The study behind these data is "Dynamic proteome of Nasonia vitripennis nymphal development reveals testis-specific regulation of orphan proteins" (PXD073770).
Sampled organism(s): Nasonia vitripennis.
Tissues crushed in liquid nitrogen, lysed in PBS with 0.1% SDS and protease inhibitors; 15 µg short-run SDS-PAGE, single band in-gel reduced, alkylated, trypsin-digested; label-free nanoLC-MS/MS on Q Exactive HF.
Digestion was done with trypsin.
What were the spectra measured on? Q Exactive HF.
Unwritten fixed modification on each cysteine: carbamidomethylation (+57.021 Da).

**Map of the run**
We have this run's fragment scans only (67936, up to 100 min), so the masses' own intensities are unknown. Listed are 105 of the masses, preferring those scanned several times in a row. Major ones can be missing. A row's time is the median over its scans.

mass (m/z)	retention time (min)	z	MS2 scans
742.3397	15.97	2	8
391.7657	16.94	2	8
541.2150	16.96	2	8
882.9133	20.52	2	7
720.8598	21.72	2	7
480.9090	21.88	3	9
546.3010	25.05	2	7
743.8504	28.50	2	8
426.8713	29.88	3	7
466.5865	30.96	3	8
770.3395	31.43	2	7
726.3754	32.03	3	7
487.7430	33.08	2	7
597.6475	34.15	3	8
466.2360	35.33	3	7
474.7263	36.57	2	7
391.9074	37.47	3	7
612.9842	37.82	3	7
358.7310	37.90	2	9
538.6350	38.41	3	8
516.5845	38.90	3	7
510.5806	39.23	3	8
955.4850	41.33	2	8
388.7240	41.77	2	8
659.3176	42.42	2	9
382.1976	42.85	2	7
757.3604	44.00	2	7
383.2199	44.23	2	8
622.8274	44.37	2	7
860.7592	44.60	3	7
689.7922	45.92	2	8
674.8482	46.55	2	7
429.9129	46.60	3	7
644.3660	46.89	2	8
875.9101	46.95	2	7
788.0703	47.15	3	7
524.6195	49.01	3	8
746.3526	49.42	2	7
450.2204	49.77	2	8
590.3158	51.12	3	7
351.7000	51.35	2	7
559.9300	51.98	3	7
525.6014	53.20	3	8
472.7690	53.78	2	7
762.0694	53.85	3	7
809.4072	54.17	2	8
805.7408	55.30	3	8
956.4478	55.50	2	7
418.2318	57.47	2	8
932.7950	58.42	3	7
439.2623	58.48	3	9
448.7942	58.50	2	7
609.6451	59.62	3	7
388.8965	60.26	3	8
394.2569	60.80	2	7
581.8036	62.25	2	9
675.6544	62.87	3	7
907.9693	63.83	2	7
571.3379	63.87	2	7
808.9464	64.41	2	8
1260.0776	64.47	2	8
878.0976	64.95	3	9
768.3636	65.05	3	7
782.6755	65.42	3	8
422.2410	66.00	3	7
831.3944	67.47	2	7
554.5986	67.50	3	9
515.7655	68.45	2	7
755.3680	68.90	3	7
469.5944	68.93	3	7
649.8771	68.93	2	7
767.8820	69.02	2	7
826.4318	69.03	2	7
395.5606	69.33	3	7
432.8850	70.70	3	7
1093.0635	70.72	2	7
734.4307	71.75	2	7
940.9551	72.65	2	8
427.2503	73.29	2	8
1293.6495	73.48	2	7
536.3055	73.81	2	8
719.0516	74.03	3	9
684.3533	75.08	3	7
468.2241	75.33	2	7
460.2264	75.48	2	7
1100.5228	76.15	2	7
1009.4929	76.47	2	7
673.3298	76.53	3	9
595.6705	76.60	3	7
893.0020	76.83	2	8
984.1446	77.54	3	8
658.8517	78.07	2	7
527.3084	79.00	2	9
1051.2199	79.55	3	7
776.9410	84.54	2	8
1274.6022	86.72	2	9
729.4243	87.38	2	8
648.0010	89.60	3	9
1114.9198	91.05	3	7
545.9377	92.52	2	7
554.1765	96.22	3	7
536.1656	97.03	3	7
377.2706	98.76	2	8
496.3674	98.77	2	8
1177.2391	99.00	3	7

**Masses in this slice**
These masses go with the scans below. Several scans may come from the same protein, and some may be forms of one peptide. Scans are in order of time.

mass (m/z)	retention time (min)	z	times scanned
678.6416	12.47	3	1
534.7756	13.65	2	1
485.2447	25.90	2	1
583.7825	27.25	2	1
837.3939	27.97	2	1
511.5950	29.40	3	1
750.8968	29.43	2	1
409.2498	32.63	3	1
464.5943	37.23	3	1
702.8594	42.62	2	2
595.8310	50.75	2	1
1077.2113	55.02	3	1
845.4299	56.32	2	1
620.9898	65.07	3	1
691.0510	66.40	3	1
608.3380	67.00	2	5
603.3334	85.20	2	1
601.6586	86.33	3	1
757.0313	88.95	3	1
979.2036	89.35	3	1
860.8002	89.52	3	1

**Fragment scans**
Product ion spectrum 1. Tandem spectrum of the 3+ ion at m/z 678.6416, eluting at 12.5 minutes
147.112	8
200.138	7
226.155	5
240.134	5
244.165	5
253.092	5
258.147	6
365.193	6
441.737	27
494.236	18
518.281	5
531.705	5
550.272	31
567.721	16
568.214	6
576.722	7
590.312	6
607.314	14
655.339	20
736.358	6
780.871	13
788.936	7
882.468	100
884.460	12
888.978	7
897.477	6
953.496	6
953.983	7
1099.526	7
Identified fragments: -
Top hit: not identified

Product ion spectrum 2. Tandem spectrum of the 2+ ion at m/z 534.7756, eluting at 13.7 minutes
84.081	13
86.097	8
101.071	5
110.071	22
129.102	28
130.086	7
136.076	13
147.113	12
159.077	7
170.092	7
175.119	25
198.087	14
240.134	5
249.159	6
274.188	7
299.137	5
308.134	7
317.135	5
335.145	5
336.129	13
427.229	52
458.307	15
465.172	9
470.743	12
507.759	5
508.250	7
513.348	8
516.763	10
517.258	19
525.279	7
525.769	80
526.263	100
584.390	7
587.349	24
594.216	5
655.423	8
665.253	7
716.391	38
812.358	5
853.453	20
Identified fragments:
175.119  y1 +R
274.188  y2 +V
458.307  y4 +AI
587.349  y5 +E
716.391  y6 +E
853.453  y7 +H
427.229  y7++
470.743  y8++ +S
198.087  b2-H2O
335.145  b3-H2O
336.129  b3-NH3
465.172  b4-NH3
594.216  b5-NH3
665.253  b6-NH3
101.071  a1
525.769  precursor-H2O++
526.263  precursor-NH3++
86.097  imm L/I
110.071  imm H
Top hit: QSHEEAIVR (99%)

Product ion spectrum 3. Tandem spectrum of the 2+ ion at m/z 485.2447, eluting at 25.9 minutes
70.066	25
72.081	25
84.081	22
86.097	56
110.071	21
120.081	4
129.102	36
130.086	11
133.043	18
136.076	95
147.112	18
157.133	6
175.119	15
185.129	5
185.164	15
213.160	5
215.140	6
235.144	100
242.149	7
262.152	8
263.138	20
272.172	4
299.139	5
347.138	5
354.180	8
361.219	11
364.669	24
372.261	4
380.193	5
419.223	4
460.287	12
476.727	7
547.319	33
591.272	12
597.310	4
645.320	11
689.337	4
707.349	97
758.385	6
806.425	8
Identified fragments:
175.119  y1 +R
262.152  y2 +S
361.219  y3 +V
460.287  y4 +V
547.319  y5 +S
707.349  y6 +C
354.180  y6++
806.425  y7 +V
263.138  b2 +YV
689.337  y6-H2O
235.144  a2
476.727  precursor-NH3++
347.138  internal VCS
72.081  imm V
133.043  imm C(cam)
136.076  imm Y
Top hit: YVCSVVSR (99%)

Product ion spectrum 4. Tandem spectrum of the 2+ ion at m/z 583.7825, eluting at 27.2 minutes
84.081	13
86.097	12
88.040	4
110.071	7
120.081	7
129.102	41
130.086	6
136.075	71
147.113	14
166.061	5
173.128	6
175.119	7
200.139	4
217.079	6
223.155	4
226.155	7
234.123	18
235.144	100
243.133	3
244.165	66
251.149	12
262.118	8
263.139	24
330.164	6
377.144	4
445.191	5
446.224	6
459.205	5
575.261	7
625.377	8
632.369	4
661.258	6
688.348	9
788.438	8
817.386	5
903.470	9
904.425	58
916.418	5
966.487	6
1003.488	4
Identified fragments:
147.113  y1 +K
244.165  y2 +P
446.224  y4 +SD
575.261  y5 +E
688.348  y6 +I
817.386  y7 +E
904.425  y8 +S
1003.488  y9 +V
263.139  b2 +YV
129.102  y1-H2O
130.086  y1-NH3
226.155  y2-H2O
235.144  a2
217.079  internal SE
243.133  internal EI
330.164  internal SEI
445.191  internal IESD
459.205  internal SEIE
84.081  imm K-NH3
86.097  imm L/I
88.040  imm D
136.075  imm Y
Top hit: YVSEIESDPK (99%)

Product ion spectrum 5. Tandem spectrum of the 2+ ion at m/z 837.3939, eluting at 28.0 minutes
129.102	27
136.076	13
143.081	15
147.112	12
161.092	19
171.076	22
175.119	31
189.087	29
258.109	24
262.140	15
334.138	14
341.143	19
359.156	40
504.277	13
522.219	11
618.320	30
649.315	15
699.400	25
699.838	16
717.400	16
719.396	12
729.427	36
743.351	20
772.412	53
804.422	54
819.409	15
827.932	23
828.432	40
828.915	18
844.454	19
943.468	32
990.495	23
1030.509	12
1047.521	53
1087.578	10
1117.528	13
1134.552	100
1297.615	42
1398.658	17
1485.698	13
Identified fragments:
147.112  y1 +K
262.140  y2 +D
504.277  y4 +NK
618.320  y5 +N
804.422  y7 +SV
990.495  y8 +W
1047.521  y9 +G
1134.552  y10 +S
1297.615  y11 +Y
649.315  y11++
1398.658  y12 +T
699.838  y12++
1485.698  y13 +S
743.351  y13++
189.087  b2 +ST
129.102  y1-H2O
1117.528  y10-NH3
171.076  b2-H2O
258.109  b3-H2O
359.156  b4-H2O
522.219  b5-H2O
161.092  a2
136.076  imm Y
Top hit: STSTYSGWSVNNKDK (99%)

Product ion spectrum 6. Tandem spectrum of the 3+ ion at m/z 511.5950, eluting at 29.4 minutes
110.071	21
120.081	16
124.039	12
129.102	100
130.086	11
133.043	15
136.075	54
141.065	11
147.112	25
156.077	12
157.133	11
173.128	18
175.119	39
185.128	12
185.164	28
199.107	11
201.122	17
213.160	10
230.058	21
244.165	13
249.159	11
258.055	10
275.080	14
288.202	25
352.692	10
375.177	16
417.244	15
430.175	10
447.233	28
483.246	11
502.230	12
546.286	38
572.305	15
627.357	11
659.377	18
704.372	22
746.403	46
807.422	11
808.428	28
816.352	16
Identified fragments:
175.119  y1 +R
704.372  y5
352.692  y5++
375.177  y2-H2O
199.107  b4-NH3++
Top hit: ADVKGDKDPTLW(diox)R (30%) or TPFSVDASPDVEIR (10%)

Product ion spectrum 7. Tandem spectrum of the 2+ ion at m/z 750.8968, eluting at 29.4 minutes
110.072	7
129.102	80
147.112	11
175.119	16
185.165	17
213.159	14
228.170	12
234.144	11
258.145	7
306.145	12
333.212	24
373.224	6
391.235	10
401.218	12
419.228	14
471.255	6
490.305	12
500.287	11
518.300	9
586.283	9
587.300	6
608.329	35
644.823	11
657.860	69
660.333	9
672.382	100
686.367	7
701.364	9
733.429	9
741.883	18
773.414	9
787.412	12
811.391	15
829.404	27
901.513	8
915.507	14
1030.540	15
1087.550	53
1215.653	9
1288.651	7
Identified fragments:
175.119  y1 +R
672.382  y5
787.412  y6 +D
915.507  y7 +K
1030.540  y8 +D
1087.550  y9 +G
1215.653  y10 +K
608.329  y10++
657.860  y11++ +V
471.255  b5
586.283  b6 +D
829.404  b8 +KD
811.391  b8-H2O
258.145  a3
741.883  precursor-H2O++
228.170  internal VK
401.218  internal TLW
Top hit: ADVKGDKDPTLWR (99%)

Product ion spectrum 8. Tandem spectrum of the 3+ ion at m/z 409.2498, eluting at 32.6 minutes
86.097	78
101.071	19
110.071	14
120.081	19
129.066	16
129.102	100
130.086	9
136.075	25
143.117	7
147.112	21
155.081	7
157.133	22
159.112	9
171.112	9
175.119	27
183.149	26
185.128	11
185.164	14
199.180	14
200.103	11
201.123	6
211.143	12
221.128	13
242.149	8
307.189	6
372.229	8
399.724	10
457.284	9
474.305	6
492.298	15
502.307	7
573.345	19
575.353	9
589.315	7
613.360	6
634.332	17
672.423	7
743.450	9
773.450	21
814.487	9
Identified fragments:
175.119  y1 +R
502.307  y4 +AQK
573.345  y5 +A
743.450  y7 +AV
372.229  y7++
814.487  y8 +A
457.284  y9++ +V
129.066  b2 +GA
200.103  b3 +A
101.071  a2
242.149  internal VAA
86.097  imm L/I
Top hit: GAALVAAVAAQKR (99%)

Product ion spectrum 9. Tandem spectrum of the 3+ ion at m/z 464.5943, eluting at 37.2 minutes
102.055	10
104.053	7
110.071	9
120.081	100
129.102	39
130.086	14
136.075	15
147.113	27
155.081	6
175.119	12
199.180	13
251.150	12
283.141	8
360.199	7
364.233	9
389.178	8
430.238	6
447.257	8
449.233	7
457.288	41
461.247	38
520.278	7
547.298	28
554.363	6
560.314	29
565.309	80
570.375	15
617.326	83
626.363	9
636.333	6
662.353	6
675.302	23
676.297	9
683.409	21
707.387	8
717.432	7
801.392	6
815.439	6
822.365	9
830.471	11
Identified fragments:
147.113  y1 +K
449.233  y4 +NST
520.278  y5 +A
617.326  y6 +P
251.150  b2 +LH
364.233  b3 +L
565.309  b5 +SN
662.353  b6 +P
129.102  y1-H2O
130.086  y1-NH3
547.298  b5-H2O
283.141  internal PAN
110.071  imm H
Top hit: LHLSNPLPANSTK (99%)

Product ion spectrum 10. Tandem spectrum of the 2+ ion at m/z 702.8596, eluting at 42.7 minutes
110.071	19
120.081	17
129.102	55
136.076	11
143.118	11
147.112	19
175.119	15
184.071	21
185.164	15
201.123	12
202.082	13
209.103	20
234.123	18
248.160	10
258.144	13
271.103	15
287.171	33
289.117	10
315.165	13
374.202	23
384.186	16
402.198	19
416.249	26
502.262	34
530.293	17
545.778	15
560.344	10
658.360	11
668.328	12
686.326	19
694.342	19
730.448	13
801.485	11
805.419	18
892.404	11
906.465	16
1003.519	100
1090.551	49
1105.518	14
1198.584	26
Identified fragments:
147.112  y1 +K
416.249  y4 +PTA
530.293  y5 +N
805.419  y7 +FQ
906.465  y8 +T
1003.519  y9 +P
502.262  y9++
1090.551  y10 +S
545.778  y10++
202.082  b3 +GSG
315.165  b4 +L
402.198  b5 +S
129.102  y1-H2O
201.123  y2-NH3
184.071  b3-H2O
384.186  b5-H2O
287.171  a4
374.202  a5
694.342  precursor-NH3++
258.144  internal SGL
120.081  imm F
Top hit: GSGLSPTFQNPTAK (98%)

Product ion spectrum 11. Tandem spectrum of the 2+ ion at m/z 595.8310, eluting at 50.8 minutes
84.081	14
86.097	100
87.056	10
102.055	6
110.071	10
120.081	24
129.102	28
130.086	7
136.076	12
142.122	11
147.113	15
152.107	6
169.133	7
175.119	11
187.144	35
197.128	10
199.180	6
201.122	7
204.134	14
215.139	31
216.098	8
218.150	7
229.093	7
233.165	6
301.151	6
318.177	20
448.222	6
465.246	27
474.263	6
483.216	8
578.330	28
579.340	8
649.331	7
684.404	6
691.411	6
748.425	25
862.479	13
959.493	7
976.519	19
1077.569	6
Identified fragments:
147.113  y1 +K
204.134  y2 +G
318.177  y3 +N
465.246  y4 +F
578.330  y5 +L
691.411  y6 +L
862.479  y8 +NG
976.519  y9 +N
1077.569  y10 +T
215.139  b2 +LT
129.102  y1-H2O
130.086  y1-NH3
301.151  y3-NH3
448.222  y4-NH3
959.493  y9-NH3
197.128  b2-H2O
483.216  b5-NH3
187.144  a2
216.098  internal TN
229.093  internal NN
84.081  imm K-NH3
86.097  imm L/I
87.056  imm N
120.081  imm F
Top hit: LTNNGLLFNGK (99%)

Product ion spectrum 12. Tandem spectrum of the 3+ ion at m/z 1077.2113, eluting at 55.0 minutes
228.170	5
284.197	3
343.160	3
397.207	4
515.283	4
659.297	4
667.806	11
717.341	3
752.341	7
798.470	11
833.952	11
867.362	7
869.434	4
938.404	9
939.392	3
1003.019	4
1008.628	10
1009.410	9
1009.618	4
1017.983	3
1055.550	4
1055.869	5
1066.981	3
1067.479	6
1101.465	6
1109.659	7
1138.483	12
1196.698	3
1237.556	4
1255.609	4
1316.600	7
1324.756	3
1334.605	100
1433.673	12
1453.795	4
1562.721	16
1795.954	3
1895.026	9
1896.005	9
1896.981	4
Identified fragments: -
Top hit: no peptide assigned
Part of the spectrum fits: AIVKPTSTPITSQENVEVPVEAADNSTTDSK [z=3] - b3 284.197, y7 752.341, b8 798.470, y9 938.404, b11 1109.659, y11 1138.483, y12 1237.556, b13 1324.756, y13 1334.605, y14 1433.673, b14 1453.795, y15 1562.721, b17 1795.954

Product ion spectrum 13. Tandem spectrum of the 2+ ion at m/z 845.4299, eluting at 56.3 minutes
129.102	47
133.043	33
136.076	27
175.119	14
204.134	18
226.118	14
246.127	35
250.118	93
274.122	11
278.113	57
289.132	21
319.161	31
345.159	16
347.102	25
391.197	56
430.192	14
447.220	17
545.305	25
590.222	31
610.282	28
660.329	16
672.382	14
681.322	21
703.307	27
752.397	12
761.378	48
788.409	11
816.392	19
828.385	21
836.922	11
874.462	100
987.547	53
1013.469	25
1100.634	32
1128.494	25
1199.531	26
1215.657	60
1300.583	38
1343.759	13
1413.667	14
Identified fragments:
175.119  y1 +R
545.305  y4 +EQL
660.329  y5 +D
761.378  y6 +T
874.462  y7 +L
987.547  y8 +I
1100.634  y9 +L
1215.657  y10 +D
1343.759  y11 +K
672.382  y11++
752.397  y12++ +C
347.102  b3 +DAC
590.222  b5 +KD
703.307  b6 +L
816.392  b7 +I
836.922  precursor-NH3++
289.132  internal CK
133.043  imm C(cam)
Top hit: DACKDLILTDEQLR (99%)

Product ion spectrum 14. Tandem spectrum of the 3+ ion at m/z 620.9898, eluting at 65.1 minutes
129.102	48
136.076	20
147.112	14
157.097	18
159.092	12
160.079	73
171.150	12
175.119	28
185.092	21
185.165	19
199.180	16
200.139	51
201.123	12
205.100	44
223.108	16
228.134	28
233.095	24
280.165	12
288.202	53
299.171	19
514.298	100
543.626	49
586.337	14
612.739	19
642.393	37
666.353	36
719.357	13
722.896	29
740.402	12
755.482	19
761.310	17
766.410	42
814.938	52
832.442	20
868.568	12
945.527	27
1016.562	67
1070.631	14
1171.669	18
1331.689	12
Identified fragments:
175.119  y1 +R
288.202  y2 +I
514.298  y4 +PE
642.393  y5 +K
755.482  y6 +L
868.568  y7 +L
1171.669  y10 +TSD
586.337  y10++
1331.689  y11 +C
666.353  y11++
722.896  y12++ +L
766.410  y13++ +S
814.938  y14++ +P
543.626  y14+++
233.095  b2 +MT
205.100  a2
157.097  internal PS-CO
185.092  internal PS
201.123  internal SL
Top hit: MTPSLCTSDLLKPEIR (99%)

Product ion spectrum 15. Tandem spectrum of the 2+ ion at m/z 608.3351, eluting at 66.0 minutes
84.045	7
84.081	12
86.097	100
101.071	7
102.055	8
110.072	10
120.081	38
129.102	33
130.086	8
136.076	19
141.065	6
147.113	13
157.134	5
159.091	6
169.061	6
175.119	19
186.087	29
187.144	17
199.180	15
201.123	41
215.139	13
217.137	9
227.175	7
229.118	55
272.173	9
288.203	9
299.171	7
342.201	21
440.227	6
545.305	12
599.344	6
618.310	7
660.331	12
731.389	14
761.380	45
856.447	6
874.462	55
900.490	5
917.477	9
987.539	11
Compared with scan 13, the neutral mass is about 474.19 Da lighter. The peaks in common include that scan's y1, y4, y5, y6, y7 and y8. Moved by the same mass: scan 13's b6 to 229.118 (b2 here), b7 to 342.201 (b3 here).
Identified fragments:
175.119  y1 +R
288.203  y2 +L
545.305  y4 +EQ
660.331  y5 +D
761.380  y6 +T
874.462  y7 +L
987.539  y8 +I
229.118  b2 +DL
342.201  b3 +I
856.447  y7-H2O
201.123  a2
187.144  internal LT-CO
199.180  internal LI-CO
215.139  internal LT
227.175  internal LI
84.045  imm E-H2O
86.097  imm L/I
101.071  imm Q
102.055  imm E
Top hit: DLILTDEQLR (99%)

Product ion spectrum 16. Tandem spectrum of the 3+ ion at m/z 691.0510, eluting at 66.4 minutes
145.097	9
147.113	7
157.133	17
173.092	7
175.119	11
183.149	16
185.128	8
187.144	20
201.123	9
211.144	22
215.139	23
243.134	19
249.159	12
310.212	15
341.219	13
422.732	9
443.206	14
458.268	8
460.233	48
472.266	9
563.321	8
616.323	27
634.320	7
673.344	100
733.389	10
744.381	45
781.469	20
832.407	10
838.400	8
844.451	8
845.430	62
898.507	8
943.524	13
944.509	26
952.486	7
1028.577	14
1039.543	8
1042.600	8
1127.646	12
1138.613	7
Identified fragments:
175.119  y1 +R
460.233  y4 +PGM
616.323  y6 +GV
673.344  y7 +G
744.381  y8 +A
845.430  y9 +T
185.128  b2 +AL
1028.577  b9
1127.646  b10 +V
443.206  y4-NH3
157.133  a2
145.097  internal TA-CO
173.092  internal TA
183.149  internal LP-CO
201.123  internal VT
211.144  internal LP
310.212  internal PLV
Top hit: ALPLVYKQDVVTAGGVPGMR (90%)

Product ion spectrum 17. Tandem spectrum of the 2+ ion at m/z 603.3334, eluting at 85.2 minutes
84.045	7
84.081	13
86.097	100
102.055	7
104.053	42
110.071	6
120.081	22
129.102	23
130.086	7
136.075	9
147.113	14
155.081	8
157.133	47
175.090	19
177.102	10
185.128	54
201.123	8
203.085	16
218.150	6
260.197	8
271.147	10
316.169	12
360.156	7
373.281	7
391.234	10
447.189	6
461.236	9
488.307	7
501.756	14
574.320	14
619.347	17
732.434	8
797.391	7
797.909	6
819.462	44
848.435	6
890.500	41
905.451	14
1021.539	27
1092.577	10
Identified fragments:
147.113  y1 +K
260.197  y2 +L
373.281  y3 +I
488.307  y4 +D
619.347  y5 +M
732.434  y6 +I
819.462  y7 +S
890.500  y8 +A
1021.539  y9 +M
1092.577  y10 +A
185.128  b2 +LA
316.169  b3 +M
129.102  y1-H2O
130.086  y1-NH3
157.133  a2
175.090  internal AM-CO
201.123  internal SI
203.085  internal AM
360.156  internal IMD
447.189  internal SIMD
84.081  imm K-NH3
86.097  imm L/I
104.053  imm M
Top hit: LAMASIMDILK (99%)

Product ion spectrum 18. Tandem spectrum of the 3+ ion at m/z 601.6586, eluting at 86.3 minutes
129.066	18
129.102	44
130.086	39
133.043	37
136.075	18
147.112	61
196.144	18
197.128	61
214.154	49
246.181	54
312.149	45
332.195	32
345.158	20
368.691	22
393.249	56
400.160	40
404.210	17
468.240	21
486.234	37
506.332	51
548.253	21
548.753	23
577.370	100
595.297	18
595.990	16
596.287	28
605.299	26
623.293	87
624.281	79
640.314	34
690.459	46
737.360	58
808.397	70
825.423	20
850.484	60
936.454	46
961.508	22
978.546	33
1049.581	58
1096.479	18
Identified fragments:
147.112  y1 +K
246.181  y2 +V
393.249  y3 +F
197.128  y3++
506.332  y4 +L
577.370  y5 +A
690.459  y6 +L
850.484  y7 +C
978.546  y8 +Q
1049.581  y9 +A
825.423  b7
129.102  y1-H2O
130.086  y1-NH3
961.508  y8-NH3
486.234  b4-H2O
623.293  b5-H2O
624.281  b5-NH3
312.149  b5-H2O++
737.360  b6-NH3
368.691  b6-H2O++
808.397  b7-NH3
404.210  b7-H2O++
936.454  b8-NH3
468.240  b8-H2O++
1096.479  b9-NH3
548.253  b9-H2O++
640.314  b11-H2O++
214.154  a2
332.195  internal ALF
345.158  internal CLA
400.160  internal FDH
133.043  imm C(cam)
548.753  b9-H2O++ 13C
Top hit: QLFDHIAQCLALFVK (99%)

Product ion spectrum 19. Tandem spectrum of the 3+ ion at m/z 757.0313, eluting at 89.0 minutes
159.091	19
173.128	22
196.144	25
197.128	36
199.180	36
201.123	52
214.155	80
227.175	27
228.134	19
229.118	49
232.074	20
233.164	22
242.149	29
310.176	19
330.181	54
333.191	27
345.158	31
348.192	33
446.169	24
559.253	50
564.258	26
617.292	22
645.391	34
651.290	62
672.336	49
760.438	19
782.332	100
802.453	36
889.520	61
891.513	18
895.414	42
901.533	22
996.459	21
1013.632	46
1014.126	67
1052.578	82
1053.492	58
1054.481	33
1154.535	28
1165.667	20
Identified fragments:
333.191  y2 +WK
564.258  y4 +CA
651.290  y5 +S
782.332  y6 +M
895.414  y7 +L
996.459  y8 +T
1053.492  y9 +G
1154.535  y10 +T
229.118  b2 +ID
559.253  b5 +VCA
672.336  b6 +I
310.176  b3-H2O
201.123  a2
345.158  internal CAI
446.169  internal DVCA
159.091  imm W
Top hit: IDVCAILNDTTGTLMSCAWK (90%)

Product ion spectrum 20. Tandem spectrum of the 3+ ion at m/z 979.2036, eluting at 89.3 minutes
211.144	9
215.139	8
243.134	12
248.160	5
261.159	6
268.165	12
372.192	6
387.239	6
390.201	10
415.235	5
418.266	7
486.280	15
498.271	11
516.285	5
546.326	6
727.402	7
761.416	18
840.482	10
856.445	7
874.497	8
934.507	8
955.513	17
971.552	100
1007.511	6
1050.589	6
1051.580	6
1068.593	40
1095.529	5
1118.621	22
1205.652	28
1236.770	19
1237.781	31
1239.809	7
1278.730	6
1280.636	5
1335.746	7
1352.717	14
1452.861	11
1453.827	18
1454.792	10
Identified fragments:
248.160  y2 +TK
418.266  y4 +GL
546.326  y5 +Q
761.416  y7 +SQ
874.497  y8 +L
971.552  y9 +P
486.280  y9++
1118.621  y10 +F
1205.652  y11 +S
1352.717  y12 +F
934.507  y17++
727.402  b6
856.445  b7 +E
955.513  b8 +V
1068.593  b9 +L
1278.730  b11 +PL
1335.746  b12 +G
1050.589  b9-H2O
211.144  internal LP
215.139  internal LT
243.134  internal LE
268.165  internal PLG
415.235  internal PLGF
516.285  internal PLGFT
Top hit: DLKLEQEVLPLGFTFSFPLSQQGLTK (99%)

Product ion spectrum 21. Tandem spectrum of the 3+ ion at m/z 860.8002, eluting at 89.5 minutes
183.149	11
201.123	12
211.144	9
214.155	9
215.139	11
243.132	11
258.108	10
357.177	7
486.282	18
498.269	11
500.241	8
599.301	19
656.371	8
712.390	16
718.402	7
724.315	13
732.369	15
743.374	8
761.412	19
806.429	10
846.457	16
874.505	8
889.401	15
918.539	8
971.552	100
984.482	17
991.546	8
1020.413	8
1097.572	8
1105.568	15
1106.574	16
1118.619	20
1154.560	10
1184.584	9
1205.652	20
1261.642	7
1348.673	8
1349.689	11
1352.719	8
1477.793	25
Identified fragments:
761.412  y7
874.505  y8 +L
971.552  y9 +P
486.282  y9++
1118.619  y10 +F
1205.652  y11 +S
1352.719  y12 +F
243.132  b2 +LE
500.241  b4 +QE
599.301  b5 +V
712.390  b6 +L
201.123  y4-NH3++
656.371  y6-H2O
215.139  a2
183.149  internal LP-CO
211.144  internal LP
258.108  internal EQ
357.177  internal QEV
Top hit: LEQEVLPLGFTFSFPLSQQGLTK isolated at M+1 (90%)

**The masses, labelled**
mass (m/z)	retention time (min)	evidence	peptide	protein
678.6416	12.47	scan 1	unknown	-
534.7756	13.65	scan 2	QSHEEAIVR	Phosphotransferase (A0A7M7GI16)
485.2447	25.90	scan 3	YVCSVVSR	Phosphotransferase (A0A7M7GI16)
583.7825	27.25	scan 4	YVSEIESDPK	Phosphotransferase (A0A7M7GI16)
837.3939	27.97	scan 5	STSTYSGWSVNNKDK	Nucleolin-like (A0A7M7QGE7)
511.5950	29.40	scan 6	ADVKGDKDPTLW(diox)R (only a guess)	Nucleolin-like (A0A7M7QGE7), if the peptide is right
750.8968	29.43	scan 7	ADVKGDKDPTLWR	Nucleolin-like (A0A7M7QGE7)
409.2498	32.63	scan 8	GAALVAAVAAQKR	Phosphotransferase (A0A7M7GI16)
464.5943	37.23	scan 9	LHLSNPLPANSTK	Scavenger receptor class B member 1 (A0A7M7G348)
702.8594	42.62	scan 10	GSGLSPTFQNPTAK	Scavenger receptor class B member 1 (A0A7M7G348)
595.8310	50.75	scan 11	LTNNGLLFNGK	Phosphotransferase (A0A7M7GI16)
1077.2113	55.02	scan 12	unknown	-
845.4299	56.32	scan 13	DACKDLILTDEQLR	Phosphotransferase (A0A7M7GI16)
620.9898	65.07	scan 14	MTPSLCTSDLLKPEIR	Phosphotransferase (A0A7M7GI16)
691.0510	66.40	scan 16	ALPLVYKQDVVTAGGVPGMR	Scavenger receptor class B member 1 (A0A7M7G348)
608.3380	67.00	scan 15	DLILTDEQLR	Phosphotransferase (A0A7M7GI16)
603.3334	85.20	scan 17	LAMASIMDILK	Scavenger receptor class B member 1 (A0A7M7G348)
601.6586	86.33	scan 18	QLFDHIAQCLALFVK	Phosphotransferase (A0A7M7GI16)
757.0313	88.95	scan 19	IDVCAILNDTTGTLMSCAWK	Phosphotransferase (A0A7M7GI16)
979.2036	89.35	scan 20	DLKLEQEVLPLGFTFSFPLSQQGLTK	Phosphotransferase (A0A7M7GI16)
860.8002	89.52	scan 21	LEQEVLPLGFTFSFPLSQQGLTK isolated at M+1	Phosphotransferase (A0A7M7GI16)

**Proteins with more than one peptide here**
- Scans 2, 3, 4, 8, 11, 13, 14, 15, 18, 19, 20 and 21: 12 peptides of Phosphotransferase (A0A7M7GI16). These scans cover residues 3-32, 49-57, 117-157, 193-212, 310-320, 335-344, 372-379 and 444-456 of its 456 residues.
- Scans 5 and 7: 2 peptides of Nucleolin-like (A0A7M7QGE7). These scans cover residues 128-140 and 163-177 of its 215 residues. Scan 6 may belong here too.
- Scans 9, 10, 16 and 17: 4 peptides of Scavenger receptor class B member 1 (A0A7M7G348). These scans cover residues 166-176, 292-311 and 490-516 of its 522 residues.